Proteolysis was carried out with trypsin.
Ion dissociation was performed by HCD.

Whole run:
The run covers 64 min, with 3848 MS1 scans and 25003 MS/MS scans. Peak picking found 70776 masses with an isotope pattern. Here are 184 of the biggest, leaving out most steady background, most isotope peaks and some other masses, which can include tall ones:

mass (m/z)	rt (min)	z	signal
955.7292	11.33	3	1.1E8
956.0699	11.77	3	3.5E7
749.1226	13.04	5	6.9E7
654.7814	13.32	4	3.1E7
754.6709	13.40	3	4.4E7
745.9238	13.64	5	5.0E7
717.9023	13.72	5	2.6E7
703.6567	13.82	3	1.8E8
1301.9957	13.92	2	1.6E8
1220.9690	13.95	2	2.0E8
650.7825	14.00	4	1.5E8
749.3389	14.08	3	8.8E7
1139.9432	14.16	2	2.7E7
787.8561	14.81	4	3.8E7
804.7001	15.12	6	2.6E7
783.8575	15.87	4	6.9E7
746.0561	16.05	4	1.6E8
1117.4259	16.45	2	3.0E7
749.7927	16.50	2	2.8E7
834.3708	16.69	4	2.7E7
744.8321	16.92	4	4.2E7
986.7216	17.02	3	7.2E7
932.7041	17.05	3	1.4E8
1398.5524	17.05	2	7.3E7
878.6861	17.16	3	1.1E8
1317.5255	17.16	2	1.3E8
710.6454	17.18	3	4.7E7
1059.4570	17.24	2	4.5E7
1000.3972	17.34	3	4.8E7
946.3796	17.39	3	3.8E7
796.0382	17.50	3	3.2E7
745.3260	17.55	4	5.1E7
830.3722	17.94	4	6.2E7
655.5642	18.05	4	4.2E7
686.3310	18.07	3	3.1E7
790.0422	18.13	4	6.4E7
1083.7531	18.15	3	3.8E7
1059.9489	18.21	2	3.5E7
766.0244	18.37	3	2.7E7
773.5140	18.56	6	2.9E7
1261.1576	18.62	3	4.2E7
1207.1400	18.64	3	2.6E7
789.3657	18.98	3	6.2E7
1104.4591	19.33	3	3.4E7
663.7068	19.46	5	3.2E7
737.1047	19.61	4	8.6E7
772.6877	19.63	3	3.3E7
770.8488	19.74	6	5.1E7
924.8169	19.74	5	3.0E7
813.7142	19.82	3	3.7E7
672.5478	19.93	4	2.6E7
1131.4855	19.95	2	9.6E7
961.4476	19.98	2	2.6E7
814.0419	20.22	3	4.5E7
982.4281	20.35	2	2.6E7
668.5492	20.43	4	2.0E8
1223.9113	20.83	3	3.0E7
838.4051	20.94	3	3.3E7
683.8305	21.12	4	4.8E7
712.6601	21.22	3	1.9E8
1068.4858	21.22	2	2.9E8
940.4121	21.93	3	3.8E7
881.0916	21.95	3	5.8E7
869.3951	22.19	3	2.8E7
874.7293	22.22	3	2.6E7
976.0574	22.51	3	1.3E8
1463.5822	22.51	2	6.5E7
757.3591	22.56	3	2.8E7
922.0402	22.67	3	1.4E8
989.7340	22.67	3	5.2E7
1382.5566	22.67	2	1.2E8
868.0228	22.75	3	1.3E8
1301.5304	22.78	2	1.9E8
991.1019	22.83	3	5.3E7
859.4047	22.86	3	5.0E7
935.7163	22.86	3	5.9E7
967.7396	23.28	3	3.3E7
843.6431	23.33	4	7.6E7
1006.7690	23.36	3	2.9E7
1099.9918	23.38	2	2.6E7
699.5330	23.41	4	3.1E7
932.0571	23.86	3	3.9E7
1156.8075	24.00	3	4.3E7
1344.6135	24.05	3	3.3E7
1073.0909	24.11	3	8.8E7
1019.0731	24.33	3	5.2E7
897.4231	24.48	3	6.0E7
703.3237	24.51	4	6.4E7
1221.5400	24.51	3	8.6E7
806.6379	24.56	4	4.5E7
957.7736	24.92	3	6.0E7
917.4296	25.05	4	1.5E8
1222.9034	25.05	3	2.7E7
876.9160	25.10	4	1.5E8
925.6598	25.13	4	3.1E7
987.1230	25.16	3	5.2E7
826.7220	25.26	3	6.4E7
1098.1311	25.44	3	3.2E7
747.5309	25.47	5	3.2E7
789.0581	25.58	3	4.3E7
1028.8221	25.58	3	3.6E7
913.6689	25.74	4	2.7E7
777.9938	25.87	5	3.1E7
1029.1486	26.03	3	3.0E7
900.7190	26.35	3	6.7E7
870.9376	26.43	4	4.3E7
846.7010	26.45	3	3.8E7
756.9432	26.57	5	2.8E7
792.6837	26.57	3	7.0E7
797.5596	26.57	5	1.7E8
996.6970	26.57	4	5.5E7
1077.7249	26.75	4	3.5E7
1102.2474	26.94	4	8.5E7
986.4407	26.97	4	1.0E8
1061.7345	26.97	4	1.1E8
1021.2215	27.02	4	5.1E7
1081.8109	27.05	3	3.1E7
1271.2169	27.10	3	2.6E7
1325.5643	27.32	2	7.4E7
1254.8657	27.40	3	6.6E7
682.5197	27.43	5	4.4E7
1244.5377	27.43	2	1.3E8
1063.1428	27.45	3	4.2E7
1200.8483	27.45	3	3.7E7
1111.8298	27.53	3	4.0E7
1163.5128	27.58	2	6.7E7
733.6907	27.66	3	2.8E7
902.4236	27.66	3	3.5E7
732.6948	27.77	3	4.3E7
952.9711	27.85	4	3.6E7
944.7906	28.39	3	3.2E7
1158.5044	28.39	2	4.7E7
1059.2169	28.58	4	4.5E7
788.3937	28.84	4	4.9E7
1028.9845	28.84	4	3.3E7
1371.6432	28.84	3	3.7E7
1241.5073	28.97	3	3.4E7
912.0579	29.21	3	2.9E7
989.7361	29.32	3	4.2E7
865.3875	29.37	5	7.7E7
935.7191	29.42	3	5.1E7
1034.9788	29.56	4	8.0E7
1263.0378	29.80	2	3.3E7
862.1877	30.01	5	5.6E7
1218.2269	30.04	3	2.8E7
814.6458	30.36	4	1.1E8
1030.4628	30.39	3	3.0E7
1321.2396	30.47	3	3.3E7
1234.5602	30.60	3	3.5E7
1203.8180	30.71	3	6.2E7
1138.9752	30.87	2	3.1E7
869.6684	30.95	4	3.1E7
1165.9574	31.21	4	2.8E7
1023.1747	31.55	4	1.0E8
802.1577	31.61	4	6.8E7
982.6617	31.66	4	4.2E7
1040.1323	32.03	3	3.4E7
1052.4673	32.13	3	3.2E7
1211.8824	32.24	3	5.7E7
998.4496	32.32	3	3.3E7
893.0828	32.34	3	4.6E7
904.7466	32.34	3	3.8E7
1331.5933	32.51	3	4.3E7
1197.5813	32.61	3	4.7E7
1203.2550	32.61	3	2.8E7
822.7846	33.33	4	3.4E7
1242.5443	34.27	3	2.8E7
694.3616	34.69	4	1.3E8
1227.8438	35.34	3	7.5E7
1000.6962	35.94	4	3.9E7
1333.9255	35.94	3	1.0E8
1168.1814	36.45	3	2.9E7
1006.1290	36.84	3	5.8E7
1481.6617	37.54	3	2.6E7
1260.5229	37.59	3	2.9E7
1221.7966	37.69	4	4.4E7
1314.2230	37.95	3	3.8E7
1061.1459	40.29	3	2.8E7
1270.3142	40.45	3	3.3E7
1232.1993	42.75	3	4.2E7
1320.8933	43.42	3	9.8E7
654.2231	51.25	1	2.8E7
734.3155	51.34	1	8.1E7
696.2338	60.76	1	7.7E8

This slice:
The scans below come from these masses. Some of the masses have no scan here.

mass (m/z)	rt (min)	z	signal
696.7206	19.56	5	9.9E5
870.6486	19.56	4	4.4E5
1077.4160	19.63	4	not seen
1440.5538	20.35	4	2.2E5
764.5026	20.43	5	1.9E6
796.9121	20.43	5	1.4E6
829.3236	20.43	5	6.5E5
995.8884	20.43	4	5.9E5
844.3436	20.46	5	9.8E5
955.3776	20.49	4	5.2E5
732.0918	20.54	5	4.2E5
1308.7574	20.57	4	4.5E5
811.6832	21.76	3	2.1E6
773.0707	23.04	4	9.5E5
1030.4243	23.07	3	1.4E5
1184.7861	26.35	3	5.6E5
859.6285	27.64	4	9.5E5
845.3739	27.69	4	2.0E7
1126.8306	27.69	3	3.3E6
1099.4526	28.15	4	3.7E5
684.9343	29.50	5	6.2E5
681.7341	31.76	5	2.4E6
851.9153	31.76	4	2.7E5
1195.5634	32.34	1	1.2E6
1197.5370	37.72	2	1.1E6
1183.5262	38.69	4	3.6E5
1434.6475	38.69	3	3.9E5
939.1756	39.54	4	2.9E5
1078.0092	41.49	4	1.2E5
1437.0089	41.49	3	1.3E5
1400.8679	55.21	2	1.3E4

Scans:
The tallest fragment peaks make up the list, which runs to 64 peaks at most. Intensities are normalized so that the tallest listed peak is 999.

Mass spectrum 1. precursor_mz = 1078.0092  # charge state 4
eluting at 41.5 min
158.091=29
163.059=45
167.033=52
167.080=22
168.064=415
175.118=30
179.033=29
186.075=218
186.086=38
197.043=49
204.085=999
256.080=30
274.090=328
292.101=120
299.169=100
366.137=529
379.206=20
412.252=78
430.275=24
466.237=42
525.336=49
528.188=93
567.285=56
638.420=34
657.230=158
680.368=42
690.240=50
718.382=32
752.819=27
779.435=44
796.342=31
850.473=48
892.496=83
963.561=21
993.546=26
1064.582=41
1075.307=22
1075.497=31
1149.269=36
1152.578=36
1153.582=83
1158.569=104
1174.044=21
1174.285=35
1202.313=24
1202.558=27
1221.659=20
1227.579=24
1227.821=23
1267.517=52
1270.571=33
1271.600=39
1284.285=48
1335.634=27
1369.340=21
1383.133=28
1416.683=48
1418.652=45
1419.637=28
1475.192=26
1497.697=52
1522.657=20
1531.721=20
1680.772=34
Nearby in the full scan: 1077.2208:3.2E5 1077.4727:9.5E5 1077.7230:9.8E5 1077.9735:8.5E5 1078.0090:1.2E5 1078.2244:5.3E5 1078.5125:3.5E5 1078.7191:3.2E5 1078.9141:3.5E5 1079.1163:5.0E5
Annotation: nothing assigned
Peptide matches: no reliable match

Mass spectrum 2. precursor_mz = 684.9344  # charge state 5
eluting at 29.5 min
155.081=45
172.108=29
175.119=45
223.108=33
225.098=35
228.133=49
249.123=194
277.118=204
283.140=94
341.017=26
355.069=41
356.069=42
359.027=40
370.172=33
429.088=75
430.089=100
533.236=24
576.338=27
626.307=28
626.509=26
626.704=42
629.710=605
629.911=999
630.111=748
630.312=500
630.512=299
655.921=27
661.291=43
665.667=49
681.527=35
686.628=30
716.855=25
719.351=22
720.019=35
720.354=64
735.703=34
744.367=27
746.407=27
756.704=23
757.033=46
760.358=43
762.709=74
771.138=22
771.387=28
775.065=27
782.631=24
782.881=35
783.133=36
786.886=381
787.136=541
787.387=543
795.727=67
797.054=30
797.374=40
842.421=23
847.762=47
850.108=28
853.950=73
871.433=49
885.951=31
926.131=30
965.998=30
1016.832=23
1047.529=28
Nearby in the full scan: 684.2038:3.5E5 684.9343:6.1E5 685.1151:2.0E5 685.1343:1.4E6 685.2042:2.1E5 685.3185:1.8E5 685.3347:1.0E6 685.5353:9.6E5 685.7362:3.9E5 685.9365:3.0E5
Annotation:
y28^5+i: 629.91
y28^5+2i: 630.11
y28^5: 629.71
y28^5+3i: 630.31
b2: 277.12
a2: 249.12
y19^3: 762.71
y15-CH4SO^2: 853.95
y20^3: 795.73
y18^3+i: 720.35
y4-NH3^2: 228.13
y17^3: 665.67
y23^3: 871.43
y22^3: 847.76
y1: 175.12
parent-NH3^5: 681.53
y18^3: 720.02
y15^2: 885.95
y10^2: 576.34
y14^2: 842.42
Peptide matches:
1. FEPGQSYAGVVQYSHSQM[+15.9949]QEHVSLRSPSIR | probable, 90%

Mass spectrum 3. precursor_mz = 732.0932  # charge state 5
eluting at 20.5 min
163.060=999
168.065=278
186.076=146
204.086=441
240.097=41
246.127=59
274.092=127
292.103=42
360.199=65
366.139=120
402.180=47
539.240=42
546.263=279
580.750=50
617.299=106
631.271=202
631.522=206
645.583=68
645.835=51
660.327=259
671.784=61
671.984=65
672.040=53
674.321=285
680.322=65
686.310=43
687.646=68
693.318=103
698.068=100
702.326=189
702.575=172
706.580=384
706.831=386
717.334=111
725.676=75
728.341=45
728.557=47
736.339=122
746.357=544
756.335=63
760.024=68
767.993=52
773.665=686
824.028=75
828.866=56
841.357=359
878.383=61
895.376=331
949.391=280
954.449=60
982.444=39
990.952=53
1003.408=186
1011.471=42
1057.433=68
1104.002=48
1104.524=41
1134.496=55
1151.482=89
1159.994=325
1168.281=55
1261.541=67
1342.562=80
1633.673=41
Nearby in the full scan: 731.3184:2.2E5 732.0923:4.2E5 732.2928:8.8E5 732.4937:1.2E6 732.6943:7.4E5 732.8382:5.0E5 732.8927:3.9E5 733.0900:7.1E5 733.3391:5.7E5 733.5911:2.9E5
Annotation:
Y1^3: 773.67
HexNAc oxonium: 204.09
Y2^3: 841.36
Y3^3: 895.38
Y1^2: 1159.99
Y4^3: 949.39
HexNAc-2H2O oxonium: 168.07
Y2^4+i: 631.52
Y2^4: 631.27
Y5^3: 1003.41
HexNAc-H2O oxonium: 186.08
HexHexNAc oxonium: 366.14
Y3^2: 1342.56
Y2^2: 1261.54
Y3^4: 671.78
a2: 246.13
Y3^4+i: 672.04
b3: 402.18
b5: 686.31
b4: 539.24
Peptide matches:
1. C[+57.0215]LQHFYGPNHEHC[+57.0215]FNR, glycosylated (about 1541 Da of glycan, composition uncertain) | probable, 90%

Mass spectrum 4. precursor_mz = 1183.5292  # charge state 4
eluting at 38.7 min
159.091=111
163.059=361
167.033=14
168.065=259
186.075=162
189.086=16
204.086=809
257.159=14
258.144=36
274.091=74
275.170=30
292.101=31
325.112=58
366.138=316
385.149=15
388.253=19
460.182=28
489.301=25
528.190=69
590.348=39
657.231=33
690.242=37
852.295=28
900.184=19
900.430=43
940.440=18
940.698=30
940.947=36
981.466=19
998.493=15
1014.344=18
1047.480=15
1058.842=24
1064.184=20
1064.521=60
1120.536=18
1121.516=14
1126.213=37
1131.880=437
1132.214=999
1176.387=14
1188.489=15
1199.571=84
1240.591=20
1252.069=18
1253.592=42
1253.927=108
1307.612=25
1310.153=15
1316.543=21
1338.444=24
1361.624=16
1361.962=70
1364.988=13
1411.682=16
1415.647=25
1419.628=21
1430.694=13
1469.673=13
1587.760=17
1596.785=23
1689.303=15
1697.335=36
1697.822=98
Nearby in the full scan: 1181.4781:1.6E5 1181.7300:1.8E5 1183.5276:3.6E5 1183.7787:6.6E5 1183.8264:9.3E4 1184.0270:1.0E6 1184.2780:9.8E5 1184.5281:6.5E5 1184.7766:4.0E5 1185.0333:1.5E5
Annotation:
Y1^3+i: 1132.21
HexNAc oxonium: 204.09
Y1^3: 1131.88
HexHexNAc oxonium: 366.14
HexNAc-2H2O oxonium: 168.07
HexNAc-H2O oxonium: 186.08
immonium W: 159.09
Y3^3+i: 1253.93
Y2^3: 1199.57
Y5^3+i: 1361.96
Hex2HexNAc oxonium: 528.19
Y0^3+i: 1064.52
Y3^3: 1253.59
y5: 590.35
y2-NH3: 258.14
Y3^4+2i: 940.95
y2: 275.17
Y3^4+i: 940.70
b4: 460.18
y4: 489.30
Y4^3: 1307.61
b11: 1316.54
Y0^3: 1064.18
y3: 388.25
Y3^4: 940.44
Y5^3: 1361.62
a2: 189.09
b18^2: 1047.48
b10: 1188.49
b3-H2O: 385.15
y2-H2O: 257.16
Peptide matches:
1. DTWGLSDEHFQPRPEAVQFFNVTTLQK plus an N-glycan near 1541 Da; its composition is open | probable, 90%

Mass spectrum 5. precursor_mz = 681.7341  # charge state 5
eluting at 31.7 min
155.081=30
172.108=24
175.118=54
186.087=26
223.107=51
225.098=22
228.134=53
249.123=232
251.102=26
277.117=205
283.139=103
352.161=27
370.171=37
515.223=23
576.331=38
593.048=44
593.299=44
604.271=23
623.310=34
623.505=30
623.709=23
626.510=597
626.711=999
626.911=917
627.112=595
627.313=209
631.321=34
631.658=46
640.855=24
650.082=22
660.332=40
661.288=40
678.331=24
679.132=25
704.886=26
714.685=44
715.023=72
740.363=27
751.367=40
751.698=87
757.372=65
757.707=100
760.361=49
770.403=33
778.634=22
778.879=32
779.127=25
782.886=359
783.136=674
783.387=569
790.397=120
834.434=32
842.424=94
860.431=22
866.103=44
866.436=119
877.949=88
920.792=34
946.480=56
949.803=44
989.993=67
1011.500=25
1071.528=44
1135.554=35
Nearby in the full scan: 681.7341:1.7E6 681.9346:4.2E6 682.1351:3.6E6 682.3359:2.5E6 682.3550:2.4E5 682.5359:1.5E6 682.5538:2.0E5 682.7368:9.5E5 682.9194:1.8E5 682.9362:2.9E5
Compared with scan 2, this peptide measures about 16.00 Da lighter. The peaks in common include scan 2's b2, y1 and y10^2. Shifted by that mass, divided by the ion's charge: that scan's y14^2 to 834.43, y15^2 to 877.95, y17^3 to 660.33, y18^3 to 714.69, y19^3 to 757.37.
Annotation:
y28^5+i: 626.71
y28^5+2i: 626.91
y28^5: 626.51
y28^5+3i: 627.11
a2: 249.12
b2: 277.12
y20^3: 790.40
y23^3+i: 866.44
y19^3+i: 757.71
y22^3: 842.42
y15^2: 877.95
y18^3+i: 715.02
y17^2: 989.99
y19^3: 757.37
y16^2: 946.48
y1: 175.12
y4-NH3^2: 228.13
y16^3+i: 631.66
y18^2: 1071.53
y18^3: 714.69
y23^3: 866.10
y17^3: 660.33
y10^2: 576.33
parent^3: 1135.55
y16^3: 631.32
y13^2: 770.40
y14^2: 834.43
y12^2: 704.89
parent-NH3^5: 678.33
y11^2: 640.86
Peptide matches:
1. FEPGQSYAGVVQYSHSQMQEHVSLRSPSIR | secure, 99%

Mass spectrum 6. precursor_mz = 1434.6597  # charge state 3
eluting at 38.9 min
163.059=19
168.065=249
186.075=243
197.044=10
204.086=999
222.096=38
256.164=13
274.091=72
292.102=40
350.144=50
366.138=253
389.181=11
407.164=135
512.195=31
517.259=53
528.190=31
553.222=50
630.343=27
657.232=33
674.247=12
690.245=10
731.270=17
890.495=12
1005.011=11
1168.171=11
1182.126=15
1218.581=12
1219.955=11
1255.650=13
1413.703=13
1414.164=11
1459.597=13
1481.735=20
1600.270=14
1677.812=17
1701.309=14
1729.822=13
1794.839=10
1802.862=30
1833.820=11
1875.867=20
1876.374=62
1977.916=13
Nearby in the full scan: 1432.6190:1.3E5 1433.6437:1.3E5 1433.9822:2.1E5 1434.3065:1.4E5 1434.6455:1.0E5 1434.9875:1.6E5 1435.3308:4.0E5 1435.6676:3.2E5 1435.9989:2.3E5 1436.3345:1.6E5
Annotation: nothing assigned
Peptide matches: no confident match

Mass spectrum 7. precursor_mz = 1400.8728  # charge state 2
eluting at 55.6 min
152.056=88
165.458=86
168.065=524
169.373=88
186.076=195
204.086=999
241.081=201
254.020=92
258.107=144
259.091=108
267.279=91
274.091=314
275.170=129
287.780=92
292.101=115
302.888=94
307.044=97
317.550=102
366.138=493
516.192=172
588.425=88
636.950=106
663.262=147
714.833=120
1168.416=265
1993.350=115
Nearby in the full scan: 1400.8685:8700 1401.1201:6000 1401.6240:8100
Annotation: nothing assigned
Peptide matches: no reliable match

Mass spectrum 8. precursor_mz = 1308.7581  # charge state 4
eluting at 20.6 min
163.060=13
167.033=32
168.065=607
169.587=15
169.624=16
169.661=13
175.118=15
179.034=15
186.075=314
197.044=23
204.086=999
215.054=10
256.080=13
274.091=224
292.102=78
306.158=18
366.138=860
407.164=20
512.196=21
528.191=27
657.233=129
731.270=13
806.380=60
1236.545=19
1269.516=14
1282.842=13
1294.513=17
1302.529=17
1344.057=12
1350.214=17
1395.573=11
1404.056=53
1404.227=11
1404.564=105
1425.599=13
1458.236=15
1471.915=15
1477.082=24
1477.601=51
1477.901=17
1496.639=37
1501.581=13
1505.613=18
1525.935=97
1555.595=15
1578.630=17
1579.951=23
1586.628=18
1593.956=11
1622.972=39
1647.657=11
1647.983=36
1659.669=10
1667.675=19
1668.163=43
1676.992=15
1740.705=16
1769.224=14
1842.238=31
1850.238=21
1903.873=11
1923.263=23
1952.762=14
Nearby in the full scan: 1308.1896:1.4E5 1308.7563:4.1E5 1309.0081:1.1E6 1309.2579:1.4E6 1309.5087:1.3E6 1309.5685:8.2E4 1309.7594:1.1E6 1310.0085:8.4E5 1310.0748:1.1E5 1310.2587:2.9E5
Annotation:
HexNAc oxonium: 204.09
HexHexNAc oxonium: 366.14
HexNAc-2H2O oxonium: 168.07
HexNAc-H2O oxonium: 186.08
NeuAc-H2O oxonium: 274.09
HexHexNAcNeuAc oxonium: 657.23
NeuAc oxonium: 292.10
y7: 806.38
Y4^2+i: 1668.16
y14: 1496.64
Hex2HexNAc oxonium: 528.19
HexHexNAcFuc oxonium: 512.20
Y4^2: 1667.68
y2: 306.16
Y2^2: 1505.61
Y3^2: 1586.63
Y0^2: 1302.53
y1: 175.12
y11: 1269.52
y13: 1425.60
Peptide matches:
1. HSN[+2627.9465]C[+57.0215]THQQDAGVTC[+57.0215]SDGSNLEMR | probable, 90%

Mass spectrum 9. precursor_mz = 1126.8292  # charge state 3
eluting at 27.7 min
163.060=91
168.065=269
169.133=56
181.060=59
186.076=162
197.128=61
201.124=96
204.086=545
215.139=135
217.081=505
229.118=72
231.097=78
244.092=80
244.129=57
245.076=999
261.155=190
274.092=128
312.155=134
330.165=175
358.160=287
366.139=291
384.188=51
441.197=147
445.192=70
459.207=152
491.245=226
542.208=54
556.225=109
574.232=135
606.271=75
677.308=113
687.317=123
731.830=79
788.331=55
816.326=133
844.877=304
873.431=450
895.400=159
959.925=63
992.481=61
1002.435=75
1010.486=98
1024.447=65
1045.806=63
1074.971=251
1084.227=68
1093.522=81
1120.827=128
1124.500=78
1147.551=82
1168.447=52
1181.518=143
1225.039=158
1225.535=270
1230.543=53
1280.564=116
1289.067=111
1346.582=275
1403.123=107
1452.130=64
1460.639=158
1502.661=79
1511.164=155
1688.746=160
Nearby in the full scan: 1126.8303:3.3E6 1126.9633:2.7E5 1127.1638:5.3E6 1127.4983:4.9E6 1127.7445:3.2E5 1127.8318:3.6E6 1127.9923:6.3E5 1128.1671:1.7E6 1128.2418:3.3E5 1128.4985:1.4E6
Annotation:
b2: 245.08
a2: 217.08
y8: 873.43
y15^2: 844.88
b3: 358.16
y24^2: 1346.58
y22^2+i: 1225.54
y19^2: 1074.97
y4: 491.25
y2: 261.16
a3: 330.17
y15: 1688.75
y16^2: 895.40
y22^2: 1225.04
b13: 1460.64
y27^2: 1511.16
b4: 459.21
b4-H2O: 441.20
y21^2: 1181.52
internal LT: 215.14
b5: 574.23
parent-H2O^3: 1120.83
b6: 687.32
y23-NH3^2: 1280.56
y6: 677.31
y23^2: 1289.07
b5-H2O: 556.23
y25^2: 1403.12
y9: 1010.49
internal VT: 201.12
y10: 1147.55
internal DQ: 244.09
y13^2: 731.83
internal TE: 231.10
y20^2: 1124.50
y5: 606.27
internal DL: 229.12
internal TDLD: 445.19
y18^2: 1024.45
y26-NH3^2: 1452.13
y17^2: 959.93
y9-H2O: 992.48
internal PV: 197.13
y2-NH3: 244.13
internal PV-CO: 169.13
internal PEGEE: 542.21
b11: 1230.54
Peptide matches:
1. DELTDLDQSNVTEETPEGEEHHPVADTENK | secure, 99%

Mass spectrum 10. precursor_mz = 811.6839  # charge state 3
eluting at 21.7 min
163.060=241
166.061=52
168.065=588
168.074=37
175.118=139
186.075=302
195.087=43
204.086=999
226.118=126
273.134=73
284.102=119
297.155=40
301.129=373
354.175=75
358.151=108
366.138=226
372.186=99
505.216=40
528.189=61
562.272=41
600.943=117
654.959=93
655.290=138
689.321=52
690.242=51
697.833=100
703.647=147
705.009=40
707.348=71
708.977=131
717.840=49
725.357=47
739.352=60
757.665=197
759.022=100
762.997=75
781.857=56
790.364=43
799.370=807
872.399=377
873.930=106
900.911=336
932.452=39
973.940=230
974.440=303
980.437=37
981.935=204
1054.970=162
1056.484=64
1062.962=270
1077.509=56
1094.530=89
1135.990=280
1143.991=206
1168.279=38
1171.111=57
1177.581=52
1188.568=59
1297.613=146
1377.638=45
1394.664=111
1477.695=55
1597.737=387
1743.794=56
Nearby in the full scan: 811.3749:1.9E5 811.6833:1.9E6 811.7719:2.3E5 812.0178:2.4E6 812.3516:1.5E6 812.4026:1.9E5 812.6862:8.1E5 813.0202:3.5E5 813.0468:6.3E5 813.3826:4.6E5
Annotation:
HexNAc oxonium: 204.09
Y1^2: 799.37
HexNAc-2H2O oxonium: 168.07
Y1: 1597.74
Y1+Fuc^2: 872.40
b2: 301.13
Y2^2: 900.91
Y2+Fuc^2+i: 974.44
HexNAc-H2O oxonium: 186.08
Y4^2: 1062.96
Y2+Fuc^2: 973.94
HexHexNAc oxonium: 366.14
Y5^2: 1143.99
Y3^2: 981.94
y1: 175.12
Y3^3+i: 655.29
Y4^3: 708.98
Y2^3: 600.94
Y0: 1394.66
b3: 358.15
Y0^2: 697.83
Y3^3: 654.96
y9: 1094.53
Y5^3: 763.00
a2: 273.13
Hex2HexNAc oxonium: 528.19
Y1+Fuc: 1743.79
y9-NH3: 1077.51
internal HG: 195.09
y4: 562.27
b4: 505.22
Peptide matches:
1. YHGFLN[+1038.3751]TSYHR | probable, 90%

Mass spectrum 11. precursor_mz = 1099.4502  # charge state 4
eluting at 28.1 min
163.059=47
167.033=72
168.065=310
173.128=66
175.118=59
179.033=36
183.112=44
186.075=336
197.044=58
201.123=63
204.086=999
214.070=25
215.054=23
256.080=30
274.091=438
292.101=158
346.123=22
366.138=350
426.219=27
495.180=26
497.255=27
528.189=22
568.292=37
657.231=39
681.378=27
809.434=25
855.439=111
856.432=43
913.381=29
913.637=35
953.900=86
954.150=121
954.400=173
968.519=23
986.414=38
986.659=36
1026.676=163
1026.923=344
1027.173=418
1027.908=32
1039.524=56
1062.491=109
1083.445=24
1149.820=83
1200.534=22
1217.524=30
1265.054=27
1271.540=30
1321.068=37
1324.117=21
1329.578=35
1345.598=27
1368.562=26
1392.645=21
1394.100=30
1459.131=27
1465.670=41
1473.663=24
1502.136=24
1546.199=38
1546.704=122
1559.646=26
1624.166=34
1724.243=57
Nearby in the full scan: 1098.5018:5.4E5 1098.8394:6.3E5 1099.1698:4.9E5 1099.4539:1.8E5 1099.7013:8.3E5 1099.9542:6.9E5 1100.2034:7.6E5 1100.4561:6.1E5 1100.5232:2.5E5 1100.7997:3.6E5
Annotation:
HexNAc oxonium: 204.09
NeuAc-H2O oxonium: 274.09
HexHexNAc oxonium: 366.14
HexNAc-H2O oxonium: 186.08
HexNAc-2H2O oxonium: 168.07
NeuAc oxonium: 292.10
y19-H2O^2: 1062.49
Y0^3: 1149.82
a2: 173.13
b2: 201.12
y1: 175.12
y10: 1039.52
b2-H2O: 183.11
HexHexNAcNeuAc oxonium: 657.23
y23-NH3^2: 1321.07
y6: 568.29
Y1^4+i: 913.64
y23^2: 1329.58
y28^2: 1624.17
y24^2: 1394.10
Y1^4: 913.38
y22^2: 1265.05
y4: 426.22
y5: 497.26
y7: 681.38
y27^2: 1559.65
y8: 809.43
y26^2: 1502.14
y21^2: 1200.53
internal TED: 346.12
Peptide matches:
1. VTEDSEEEEEEEEEREEMAVTEQLAAGGHR with O-linked sugar of composition HexNAc1Hex1NeuAc2 (+947.323 Da); the site is not settled | probable, 90%

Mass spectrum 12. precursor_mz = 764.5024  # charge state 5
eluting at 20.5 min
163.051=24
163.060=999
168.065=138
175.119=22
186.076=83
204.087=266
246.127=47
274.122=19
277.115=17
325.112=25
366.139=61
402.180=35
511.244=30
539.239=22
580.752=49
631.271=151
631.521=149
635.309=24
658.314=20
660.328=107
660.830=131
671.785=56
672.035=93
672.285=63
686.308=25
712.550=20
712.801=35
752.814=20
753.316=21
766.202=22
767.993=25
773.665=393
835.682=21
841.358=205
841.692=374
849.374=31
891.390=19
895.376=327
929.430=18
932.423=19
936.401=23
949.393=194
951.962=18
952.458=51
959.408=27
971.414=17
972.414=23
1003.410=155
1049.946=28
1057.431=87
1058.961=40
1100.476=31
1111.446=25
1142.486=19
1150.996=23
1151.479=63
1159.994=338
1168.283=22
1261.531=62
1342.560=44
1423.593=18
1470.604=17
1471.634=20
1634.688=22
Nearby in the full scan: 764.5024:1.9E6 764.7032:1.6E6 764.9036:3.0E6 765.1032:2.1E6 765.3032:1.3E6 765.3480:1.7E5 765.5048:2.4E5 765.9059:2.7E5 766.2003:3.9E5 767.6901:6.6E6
Annotation:
Y1^3: 773.67
Y2^3+i: 841.69
Y1^2: 1159.99
Y3^3: 895.38
HexNAc oxonium: 204.09
Y2^3: 841.36
Y4^3: 949.39
Y5^3: 1003.41
Y2^4: 631.27
Y2^4+i: 631.52
HexNAc-2H2O oxonium: 168.07
Y3^4+i: 672.04
HexNAc-H2O oxonium: 186.08
Y3^4+2i: 672.29
Y2^2: 1261.53
HexHexNAc oxonium: 366.14
Y3^4: 671.79
a2: 246.13
Y3^2: 1342.56
b3: 402.18
b6: 849.37
a4: 511.24
b5: 686.31
y1: 175.12
b4: 539.24
Y5^4: 752.81
a5: 658.31
b2: 274.12
Y4^2: 1423.59
Peptide matches:
1. C[+57.0215]LQHFYGPNHEHC[+57.0215]FN[+1702.5813]R | probable, 90%

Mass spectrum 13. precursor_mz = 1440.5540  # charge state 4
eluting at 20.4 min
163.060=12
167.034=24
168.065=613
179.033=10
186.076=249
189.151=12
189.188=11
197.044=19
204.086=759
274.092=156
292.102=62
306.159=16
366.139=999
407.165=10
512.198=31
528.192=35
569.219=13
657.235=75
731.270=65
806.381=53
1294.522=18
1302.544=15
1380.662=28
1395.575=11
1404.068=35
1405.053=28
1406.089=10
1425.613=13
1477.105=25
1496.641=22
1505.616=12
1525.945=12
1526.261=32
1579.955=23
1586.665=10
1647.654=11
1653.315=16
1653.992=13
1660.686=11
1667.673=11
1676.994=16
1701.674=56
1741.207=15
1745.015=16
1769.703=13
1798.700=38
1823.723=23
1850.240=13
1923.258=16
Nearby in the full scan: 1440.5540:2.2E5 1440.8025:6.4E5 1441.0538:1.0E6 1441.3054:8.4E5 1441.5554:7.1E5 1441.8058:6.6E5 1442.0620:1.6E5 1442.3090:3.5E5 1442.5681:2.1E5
Annotation: nothing assigned
Peptide matches: unassigned

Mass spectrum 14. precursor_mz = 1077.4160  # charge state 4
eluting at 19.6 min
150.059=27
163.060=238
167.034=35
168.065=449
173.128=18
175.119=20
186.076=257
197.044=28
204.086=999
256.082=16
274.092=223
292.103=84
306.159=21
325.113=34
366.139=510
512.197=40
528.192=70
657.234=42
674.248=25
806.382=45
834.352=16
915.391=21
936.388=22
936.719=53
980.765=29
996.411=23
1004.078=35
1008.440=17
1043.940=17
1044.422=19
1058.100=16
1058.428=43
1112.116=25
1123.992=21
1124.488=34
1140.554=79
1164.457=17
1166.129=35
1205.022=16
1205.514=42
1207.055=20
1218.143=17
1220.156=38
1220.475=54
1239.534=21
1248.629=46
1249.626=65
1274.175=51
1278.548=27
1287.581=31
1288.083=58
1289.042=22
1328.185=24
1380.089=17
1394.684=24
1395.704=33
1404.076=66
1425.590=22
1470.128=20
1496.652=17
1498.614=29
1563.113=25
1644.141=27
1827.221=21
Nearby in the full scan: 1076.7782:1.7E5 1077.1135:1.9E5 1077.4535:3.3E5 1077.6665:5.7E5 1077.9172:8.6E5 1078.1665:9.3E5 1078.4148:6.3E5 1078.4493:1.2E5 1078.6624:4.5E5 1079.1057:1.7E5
Annotation:
HexNAc oxonium: 204.09
HexHexNAc oxonium: 366.14
HexNAc-2H2O oxonium: 168.07
HexNAc-H2O oxonium: 186.08
b5-NH3^2: 292.10
Hex2HexNAc oxonium: 528.19
Y1^2: 1404.08
Y1^3+i: 936.72
y7: 806.38
Y3^3+i: 1058.43
Y5^3: 1166.13
Y2^3: 1004.08
Y4^3: 1112.12
Y1^3: 936.39
y2: 306.16
y1: 175.12
y9: 1008.44
y14: 1496.65
Y3^3: 1058.10
Peptide matches:
1. HSNC[+57.0215]THQQDAGVTC[+57.0215]SDGSNLEMR with an N-glycan of about 1703 Da, composition not settled | probable, 90%

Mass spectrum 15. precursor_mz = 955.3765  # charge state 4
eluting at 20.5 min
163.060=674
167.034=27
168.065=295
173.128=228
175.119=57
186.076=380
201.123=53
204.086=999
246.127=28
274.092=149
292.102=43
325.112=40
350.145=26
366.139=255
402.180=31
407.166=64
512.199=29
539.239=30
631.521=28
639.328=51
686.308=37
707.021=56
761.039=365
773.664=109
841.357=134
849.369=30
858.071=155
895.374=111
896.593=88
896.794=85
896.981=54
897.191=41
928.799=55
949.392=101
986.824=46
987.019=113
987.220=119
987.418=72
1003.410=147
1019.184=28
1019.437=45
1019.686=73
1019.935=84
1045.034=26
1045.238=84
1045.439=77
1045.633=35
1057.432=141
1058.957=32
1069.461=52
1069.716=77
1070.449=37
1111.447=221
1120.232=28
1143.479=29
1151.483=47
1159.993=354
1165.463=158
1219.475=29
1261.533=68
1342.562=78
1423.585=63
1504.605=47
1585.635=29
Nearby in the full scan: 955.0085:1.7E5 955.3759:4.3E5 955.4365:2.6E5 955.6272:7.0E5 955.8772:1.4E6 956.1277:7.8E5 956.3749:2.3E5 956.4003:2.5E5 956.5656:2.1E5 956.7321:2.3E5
Annotation:
HexNAc oxonium: 204.09
HexNAc-H2O oxonium: 186.08
Y1^2: 1159.99
HexNAc-2H2O oxonium: 168.07
HexHexNAc oxonium: 366.14
Y5^3: 1003.41
Y2^3: 841.36
Y3^3: 895.37
Y1^3: 773.66
Y4^3: 949.39
Y3^2: 1342.56
Y2^2: 1261.53
Y4^2: 1423.59
y1: 175.12
Y5^2: 1504.61
b5: 686.31
b3: 402.18
b4: 539.24
b6: 849.37
a2: 246.13
Peptide matches:
1. C[+57.0215]LQHFYGPNHEHC[+57.0215]FNR, glycosylated (about 1703 Da of glycan, composition uncertain) | probable, 90%

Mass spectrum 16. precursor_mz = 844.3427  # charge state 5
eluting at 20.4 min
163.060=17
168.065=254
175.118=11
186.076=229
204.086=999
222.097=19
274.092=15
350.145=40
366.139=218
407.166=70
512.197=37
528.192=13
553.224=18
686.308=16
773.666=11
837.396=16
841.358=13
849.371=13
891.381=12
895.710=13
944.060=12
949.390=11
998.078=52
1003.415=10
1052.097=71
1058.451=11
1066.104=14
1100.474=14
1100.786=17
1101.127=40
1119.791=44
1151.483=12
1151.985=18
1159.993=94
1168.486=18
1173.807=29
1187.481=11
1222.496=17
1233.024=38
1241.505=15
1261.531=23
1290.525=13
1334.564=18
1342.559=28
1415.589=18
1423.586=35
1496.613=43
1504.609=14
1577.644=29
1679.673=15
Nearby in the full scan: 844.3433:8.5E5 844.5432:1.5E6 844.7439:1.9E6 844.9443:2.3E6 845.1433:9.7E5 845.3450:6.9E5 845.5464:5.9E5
Annotation:
HexNAc oxonium: 204.09
HexNAc-2H2O oxonium: 168.07
HexNAc-H2O oxonium: 186.08
HexHexNAc oxonium: 366.14
Y1^2: 1159.99
Y1+Fuc^2: 1233.02
HexHexNAcFuc oxonium: 512.20
Y4^2: 1423.59
y12: 1577.64
Y3^2: 1342.56
Y2^2: 1261.53
Y2+Fuc^2: 1334.56
b5: 686.31
b9-NH3: 1100.47
Y5^2: 1504.61
Y2^3: 841.36
b6: 849.37
Hex2HexNAc oxonium: 528.19
y1: 175.12
Y4^3: 949.39
Y1^3: 773.67
Y0^2: 1058.45
Y5^3: 1003.42
Peptide matches:
1. C[+57.0215]LQHFYGPNHEHC[+57.0215]FNR carrying about 2102 Da of N-glycan of unsettled composition | probable, 90%

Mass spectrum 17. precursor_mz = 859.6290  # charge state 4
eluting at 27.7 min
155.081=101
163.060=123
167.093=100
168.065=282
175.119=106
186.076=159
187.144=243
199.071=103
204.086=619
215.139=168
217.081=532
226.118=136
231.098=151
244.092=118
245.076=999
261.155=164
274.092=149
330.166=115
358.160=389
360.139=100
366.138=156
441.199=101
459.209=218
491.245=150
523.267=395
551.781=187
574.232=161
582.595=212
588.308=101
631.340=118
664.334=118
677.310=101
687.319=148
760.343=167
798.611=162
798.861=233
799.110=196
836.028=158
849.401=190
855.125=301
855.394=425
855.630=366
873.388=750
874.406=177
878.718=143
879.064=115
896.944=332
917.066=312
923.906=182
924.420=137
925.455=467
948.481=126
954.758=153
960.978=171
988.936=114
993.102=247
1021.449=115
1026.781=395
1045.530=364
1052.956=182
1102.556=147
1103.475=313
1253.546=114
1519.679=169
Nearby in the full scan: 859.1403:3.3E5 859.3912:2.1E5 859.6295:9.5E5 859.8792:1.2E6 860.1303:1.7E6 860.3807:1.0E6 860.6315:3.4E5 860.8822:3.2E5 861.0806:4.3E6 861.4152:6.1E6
Annotation:
b2: 245.08
y15^2: 873.39
a2: 217.08
y27^3: 1026.78
b3: 358.16
y19^2: 1103.48
y24^3: 917.07
parent-H2O^4: 855.13
y26^3: 993.10
internal LT-CO: 187.14
y28^4+i: 798.86
b4: 459.21
y15^3: 582.60
y28^4+2i: 799.11
y16^2: 923.91
y18^2: 1052.96
y13: 1519.68
internal LT: 215.14
y13^2: 760.34
y2: 261.16
y28^4: 798.61
b5: 574.23
y22^3: 836.03
y25^3: 954.76
internal TE: 231.10
y4: 491.25
b6: 687.32
y23^3: 878.72
internal DQ: 244.09
a3: 330.17
y22^2: 1253.55
y6: 677.31
b4-H2O: 441.20
internal TEE: 360.14
Peptide matches:
1. DELTDLDQSNVTEETPEGEEH[+57.0215]HPVADTENK | outside chance, 25%
2. DELTDLDQSNVTEETPEGEEHH[+57.0215]PVADTENK | outside chance, 25%
3. DELTDLDQSNVTEETPEGE[+57.0215]EHHPVADTENK | outside chance, 10%
4. DELTDLDQSNVTEETPEGEE[+57.0215]HHPVADTENK | outside chance, 10%
The fragments leave the site open.

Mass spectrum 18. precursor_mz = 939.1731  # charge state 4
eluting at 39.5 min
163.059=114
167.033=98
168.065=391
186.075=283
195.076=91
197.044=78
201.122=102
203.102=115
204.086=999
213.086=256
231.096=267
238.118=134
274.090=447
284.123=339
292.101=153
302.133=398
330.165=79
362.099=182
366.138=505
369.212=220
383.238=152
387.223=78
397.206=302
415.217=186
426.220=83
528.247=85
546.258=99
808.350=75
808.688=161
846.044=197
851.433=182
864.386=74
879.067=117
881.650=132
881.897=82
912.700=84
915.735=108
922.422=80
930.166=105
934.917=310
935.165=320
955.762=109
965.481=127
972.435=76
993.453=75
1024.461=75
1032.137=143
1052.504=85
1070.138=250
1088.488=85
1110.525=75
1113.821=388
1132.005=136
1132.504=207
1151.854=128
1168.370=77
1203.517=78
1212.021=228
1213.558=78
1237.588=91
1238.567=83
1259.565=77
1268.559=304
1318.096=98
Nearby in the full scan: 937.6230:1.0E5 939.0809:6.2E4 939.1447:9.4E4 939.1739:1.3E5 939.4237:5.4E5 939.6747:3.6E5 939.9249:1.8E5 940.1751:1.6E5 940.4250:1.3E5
Annotation:
b3: 302.13
y36^3: 1113.82
b3-H2O: 284.12
parent-NH3^4+i: 935.17
parent-NH3^4: 934.92
y29^2: 1268.56
b4-H2O: 397.21
b2: 231.10
b2-H2O: 213.09
y35^3: 1070.14
y28^2: 1212.02
y27^2+i: 1132.50
y29^3: 846.04
b4: 415.22
internal MDD: 362.10
y8: 851.43
y28^3+i: 808.69
y3: 383.24
y27^2: 1132.01
y38^4: 881.65
y10: 965.48
y30^3: 879.07
a2: 203.10
y32^3: 955.76
b5: 546.26
y30^2: 1318.10
y14: 1237.59
y11: 1052.50
b5-H2O: 528.25
y26^2: 1088.49
y8^2: 426.22
y38^4+i: 881.90
internal DLT: 330.17
a4: 387.22
y29-H2O^2: 1259.57
b9-H2O: 972.44
y33^3: 993.45
y24^2: 1024.46
y28^3: 808.35
Peptide matches:
1. ETAIMDDLTEVLC[+57.0215]SGAGGVHSGGSGDGAGSGGPGAQN[+0.9840]HVK | favoured, 80%
2. ETAIMDDLTEVLC[+57.0215]SGAGGVHSGGSGDGAGSGGPGAQ[+0.9840]NHVK | outside chance, 10%
The fragments leave the site open.

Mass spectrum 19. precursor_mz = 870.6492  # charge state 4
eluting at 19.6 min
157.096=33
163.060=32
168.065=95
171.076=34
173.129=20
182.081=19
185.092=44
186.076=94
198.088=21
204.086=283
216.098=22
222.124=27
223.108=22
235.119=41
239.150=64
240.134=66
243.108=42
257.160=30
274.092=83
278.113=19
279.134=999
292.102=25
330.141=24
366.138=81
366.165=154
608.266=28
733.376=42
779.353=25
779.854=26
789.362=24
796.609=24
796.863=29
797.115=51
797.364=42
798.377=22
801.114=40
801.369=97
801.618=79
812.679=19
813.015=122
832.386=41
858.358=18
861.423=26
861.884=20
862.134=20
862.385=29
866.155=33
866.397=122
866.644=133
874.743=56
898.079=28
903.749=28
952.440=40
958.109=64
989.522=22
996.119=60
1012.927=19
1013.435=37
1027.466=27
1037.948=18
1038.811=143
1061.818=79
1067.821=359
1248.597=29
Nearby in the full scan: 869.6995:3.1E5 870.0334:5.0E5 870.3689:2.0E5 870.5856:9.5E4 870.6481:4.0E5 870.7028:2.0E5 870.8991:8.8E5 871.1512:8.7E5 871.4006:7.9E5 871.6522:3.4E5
Annotation:
y2: 279.13
b29^3: 1067.82
y3: 366.17
b28^3: 1038.81
parent-NH3^4+i: 866.64
parent-NH3^4: 866.40
b2-NH3: 240.13
b26^3: 958.11
b2-H2O: 239.15
b27^3: 996.12
b24^3: 874.74
internal PS: 185.09
b7: 733.38
internal NQ: 243.11
internal PH: 235.12
parent-H2O^4: 866.16
internal PS-CO: 157.10
b2: 257.16
b25^3: 903.75
y5: 608.27
b8: 861.42
b22^3: 789.36
internal NQS: 330.14
b9: 989.52
internal QS: 216.10
internal QS-H2O: 198.09
y1: 182.08
internal YN: 278.11
y7: 858.36
Peptide matches:
1. KQPHGGQQKPSYGSGYQSHQGQQQSYNQSPY | probable, 90%

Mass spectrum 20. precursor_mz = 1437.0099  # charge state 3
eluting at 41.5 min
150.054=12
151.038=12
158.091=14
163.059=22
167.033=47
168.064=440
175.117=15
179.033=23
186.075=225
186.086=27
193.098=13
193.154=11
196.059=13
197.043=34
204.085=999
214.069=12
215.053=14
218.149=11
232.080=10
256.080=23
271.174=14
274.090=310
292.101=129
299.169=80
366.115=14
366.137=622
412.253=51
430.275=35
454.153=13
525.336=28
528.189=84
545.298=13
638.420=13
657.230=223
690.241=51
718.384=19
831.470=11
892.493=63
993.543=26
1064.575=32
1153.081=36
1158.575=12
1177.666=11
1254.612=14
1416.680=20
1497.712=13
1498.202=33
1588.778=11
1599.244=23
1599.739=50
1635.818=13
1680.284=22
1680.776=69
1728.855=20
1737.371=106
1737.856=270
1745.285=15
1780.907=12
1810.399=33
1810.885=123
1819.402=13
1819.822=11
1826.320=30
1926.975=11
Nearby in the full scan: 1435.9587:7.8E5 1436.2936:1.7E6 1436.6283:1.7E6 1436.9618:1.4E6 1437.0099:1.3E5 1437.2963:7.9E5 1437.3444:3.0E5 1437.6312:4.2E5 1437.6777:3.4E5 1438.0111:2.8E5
Annotation:
HexNAc oxonium: 204.09
HexHexNAc oxonium: 366.14
HexNAc-2H2O oxonium: 168.06
HexNAc-H2O oxonium: 186.08
Hex2HexNAc oxonium: 528.19
b3: 299.17
y8: 892.49
b4: 412.25
y4: 430.28
y10: 1064.58
b5: 525.34
b2: 186.09
y9: 993.54
b14: 1416.68
y1: 175.12
a3: 271.17
a2: 158.09
Y0^2: 1635.82
b6: 638.42
y5: 545.30
Y1^3: 1158.58
y11: 1177.67
Peptide matches:
1. NALLLLADDGGFESGAYNNSAIATPHLDALAR with an N-glycan of about 1038 Da, composition not settled | probable, 90%

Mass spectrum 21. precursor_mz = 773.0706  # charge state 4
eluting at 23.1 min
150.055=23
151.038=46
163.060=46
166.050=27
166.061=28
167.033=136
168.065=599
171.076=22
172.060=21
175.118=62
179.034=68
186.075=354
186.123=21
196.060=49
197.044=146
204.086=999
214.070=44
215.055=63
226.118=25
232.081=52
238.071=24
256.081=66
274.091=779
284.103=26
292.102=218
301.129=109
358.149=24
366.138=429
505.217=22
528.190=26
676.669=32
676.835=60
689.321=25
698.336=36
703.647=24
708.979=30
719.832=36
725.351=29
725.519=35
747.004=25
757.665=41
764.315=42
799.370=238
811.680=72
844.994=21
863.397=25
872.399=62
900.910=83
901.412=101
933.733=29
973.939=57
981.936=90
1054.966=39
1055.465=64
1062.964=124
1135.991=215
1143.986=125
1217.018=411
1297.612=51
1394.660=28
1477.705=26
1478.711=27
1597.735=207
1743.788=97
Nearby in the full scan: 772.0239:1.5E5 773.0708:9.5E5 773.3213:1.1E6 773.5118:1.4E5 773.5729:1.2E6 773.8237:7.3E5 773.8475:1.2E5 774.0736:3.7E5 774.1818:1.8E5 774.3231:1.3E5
Annotation:
HexNAc oxonium: 204.09
NeuAc-H2O oxonium: 274.09
HexNAc-2H2O oxonium: 168.07
HexHexNAc oxonium: 366.14
HexNAc-H2O oxonium: 186.08
Y1^2: 799.37
NeuAc oxonium: 292.10
Y1: 1597.74
Y5^2: 1143.99
Y4^2: 1062.96
b2: 301.13
Y2^2+i: 901.41
Y1+Fuc: 1743.79
Y3^2: 981.94
Y2^2: 900.91
Y1+Fuc^2: 872.40
y1: 175.12
Y2+Fuc^2: 973.94
Y4^3: 708.98
Y0: 1394.66
Hex2HexNAc oxonium: 528.19
b3: 358.15
b4: 505.22
Peptide matches:
1. YHGFLN[+1694.6027]TSYHR | probable, 90%

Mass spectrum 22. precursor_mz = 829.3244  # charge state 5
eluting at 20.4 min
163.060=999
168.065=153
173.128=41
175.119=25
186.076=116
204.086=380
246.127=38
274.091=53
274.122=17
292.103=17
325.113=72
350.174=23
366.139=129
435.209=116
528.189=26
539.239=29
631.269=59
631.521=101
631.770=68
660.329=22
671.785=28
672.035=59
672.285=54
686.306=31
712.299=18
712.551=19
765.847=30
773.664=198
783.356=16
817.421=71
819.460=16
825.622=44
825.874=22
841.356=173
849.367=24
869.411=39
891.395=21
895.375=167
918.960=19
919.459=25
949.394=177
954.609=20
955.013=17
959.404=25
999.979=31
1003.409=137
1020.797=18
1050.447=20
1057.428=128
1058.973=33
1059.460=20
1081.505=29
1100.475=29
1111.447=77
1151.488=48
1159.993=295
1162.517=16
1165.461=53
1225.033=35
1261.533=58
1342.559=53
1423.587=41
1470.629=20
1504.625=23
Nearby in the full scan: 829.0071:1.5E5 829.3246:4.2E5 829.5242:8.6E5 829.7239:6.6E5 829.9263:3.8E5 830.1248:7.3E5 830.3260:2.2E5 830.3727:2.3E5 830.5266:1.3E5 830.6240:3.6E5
Annotation:
HexNAc oxonium: 204.09
Y1^2: 1159.99
Y1^3: 773.66
Y4^3: 949.39
Y2^3: 841.36
Y3^3: 895.38
HexNAc-2H2O oxonium: 168.07
Y5^3: 1003.41
HexHexNAc oxonium: 366.14
HexNAc-H2O oxonium: 186.08
Y2^4+i: 631.52
Y2^4+2i: 631.77
Y3^4+i: 672.04
Y2^4: 631.27
Y2^2: 1261.53
Y3^4+2i: 672.29
Y3^2: 1342.56
Y4^2: 1423.59
a2: 246.13
b5: 686.31
b4: 539.24
Y3^4: 671.79
Hex2HexNAc oxonium: 528.19
y1: 175.12
b6: 849.37
Y4^4+i: 712.55
Y4^4: 712.30
b2: 274.12
Peptide matches:
1. C[+57.0215]LQHFYGPNHEHC[+57.0215]FNR plus an N-glycan near 2027 Da; its composition is open | probable, 90%

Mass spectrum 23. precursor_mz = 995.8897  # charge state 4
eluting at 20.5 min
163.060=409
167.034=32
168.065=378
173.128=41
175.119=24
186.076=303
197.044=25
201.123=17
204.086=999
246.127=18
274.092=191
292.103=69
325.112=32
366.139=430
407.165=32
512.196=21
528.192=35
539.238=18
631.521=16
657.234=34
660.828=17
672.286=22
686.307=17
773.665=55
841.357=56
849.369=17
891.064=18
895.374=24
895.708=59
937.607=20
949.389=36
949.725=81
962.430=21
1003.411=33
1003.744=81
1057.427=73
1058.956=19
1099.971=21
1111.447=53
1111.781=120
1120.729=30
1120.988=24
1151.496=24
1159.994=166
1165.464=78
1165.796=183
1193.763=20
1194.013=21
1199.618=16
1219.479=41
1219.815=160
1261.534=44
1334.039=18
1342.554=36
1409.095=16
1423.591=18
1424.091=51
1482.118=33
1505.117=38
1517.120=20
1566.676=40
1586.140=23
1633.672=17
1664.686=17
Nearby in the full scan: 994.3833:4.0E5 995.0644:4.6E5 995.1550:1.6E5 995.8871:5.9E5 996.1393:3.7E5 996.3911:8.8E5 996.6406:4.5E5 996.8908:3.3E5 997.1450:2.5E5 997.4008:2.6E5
Annotation:
HexNAc oxonium: 204.09
HexHexNAc oxonium: 366.14
HexNAc-2H2O oxonium: 168.07
HexNAc-H2O oxonium: 186.08
Y1^2: 1159.99
Y4^3+i: 949.73
Y5^3+i: 1003.74
Y3^3+i: 895.71
Y2^3: 841.36
Y1^3: 773.67
Y4^2+i: 1424.09
Y2^2: 1261.53
Y4^3: 949.39
Y3^2: 1342.55
Hex2HexNAc oxonium: 528.19
Y5^3: 1003.41
y1: 175.12
Y3^3: 895.37
Y4^2: 1423.59
b4: 539.24
a2: 246.13
b5: 686.31
b6: 849.37
Peptide matches:
1. C[+57.0215]LQHFYGPNHEHC[+57.0215]FNR, glycosylated (about 1865 Da of glycan, composition uncertain) | probable, 90%

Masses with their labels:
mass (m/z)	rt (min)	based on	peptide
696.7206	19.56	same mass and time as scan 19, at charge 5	KQPHGGQQKPSYGSGYQSHQGQQQSYNQSPY
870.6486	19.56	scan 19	KQPHGGQQKPSYGSGYQSHQGQQQSYNQSPY
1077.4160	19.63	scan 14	HSNC[+57.0215]THQQDAGVTC[+57.0215]SDGSNLEMR carrying about 1703 Da of N-glycan of unsettled composition
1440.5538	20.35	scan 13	unknown
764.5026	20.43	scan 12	C[+57.0215]LQHFYGPNHEHC[+57.0215]FN[+1702.5813]R
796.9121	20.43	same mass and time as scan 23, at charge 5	C[+57.0215]LQHFYGPNHEHC[+57.0215]FNR with an N-glycan of about 1865 Da, composition not settled
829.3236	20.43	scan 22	C[+57.0215]LQHFYGPNHEHC[+57.0215]FNR carrying about 2027 Da of N-glycan of unsettled composition
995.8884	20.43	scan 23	C[+57.0215]LQHFYGPNHEHC[+57.0215]FNR carrying about 1865 Da of N-glycan of unsettled composition
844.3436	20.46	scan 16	C[+57.0215]LQHFYGPNHEHC[+57.0215]FNR with an N-glycan of about 2102 Da, composition not settled
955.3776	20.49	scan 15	C[+57.0215]LQHFYGPNHEHC[+57.0215]FNR, glycosylated (about 1703 Da of glycan, composition uncertain)
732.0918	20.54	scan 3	C[+57.0215]LQHFYGPNHEHC[+57.0215]FNR plus an N-glycan near 1541 Da; its composition is open
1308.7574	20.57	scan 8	HSN[+2627.9465]C[+57.0215]THQQDAGVTC[+57.0215]SDGSNLEMR
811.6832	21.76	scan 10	YHGFLN[+1038.3751]TSYHR
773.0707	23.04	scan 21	YHGFLN[+1694.6027]TSYHR
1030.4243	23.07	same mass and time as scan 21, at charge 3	YHGFLN[+1694.6027]TSYHR
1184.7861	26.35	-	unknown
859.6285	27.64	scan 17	DELTDLDQSNVTEETPEGEEH[+57.0215]HPVADTENK (only a guess)
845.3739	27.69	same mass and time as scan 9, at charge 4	DELTDLDQSNVTEETPEGEEHHPVADTENK
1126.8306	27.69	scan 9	DELTDLDQSNVTEETPEGEEHHPVADTENK
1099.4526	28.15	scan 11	VTEDSEEEEEEEEEREEMAVTEQLAAGGHR + O-linked sugar of composition HexNAc1Hex1NeuAc2 (+947.323 Da) (site open)
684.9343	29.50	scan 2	FEPGQSYAGVVQYSHSQM[+15.9949]QEHVSLRSPSIR
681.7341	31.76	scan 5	FEPGQSYAGVVQYSHSQMQEHVSLRSPSIR
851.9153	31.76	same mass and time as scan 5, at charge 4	FEPGQSYAGVVQYSHSQMQEHVSLRSPSIR
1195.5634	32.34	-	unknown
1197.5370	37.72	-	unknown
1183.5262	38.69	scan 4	DTWGLSDEHFQPRPEAVQFFNVTTLQK with an N-glycan of about 1541 Da, composition not settled
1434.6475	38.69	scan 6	unknown
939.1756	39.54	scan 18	ETAIMDDLTEVLC[+57.0215]SGAGGVHSGGSGDGAGSGGPGAQN[+0.9840]HVK (site uncertain)
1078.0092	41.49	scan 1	unknown
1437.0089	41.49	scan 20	NALLLLADDGGFESGAYNNSAIATPHLDALAR carrying about 1038 Da of N-glycan of unsettled composition
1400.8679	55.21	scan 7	unknown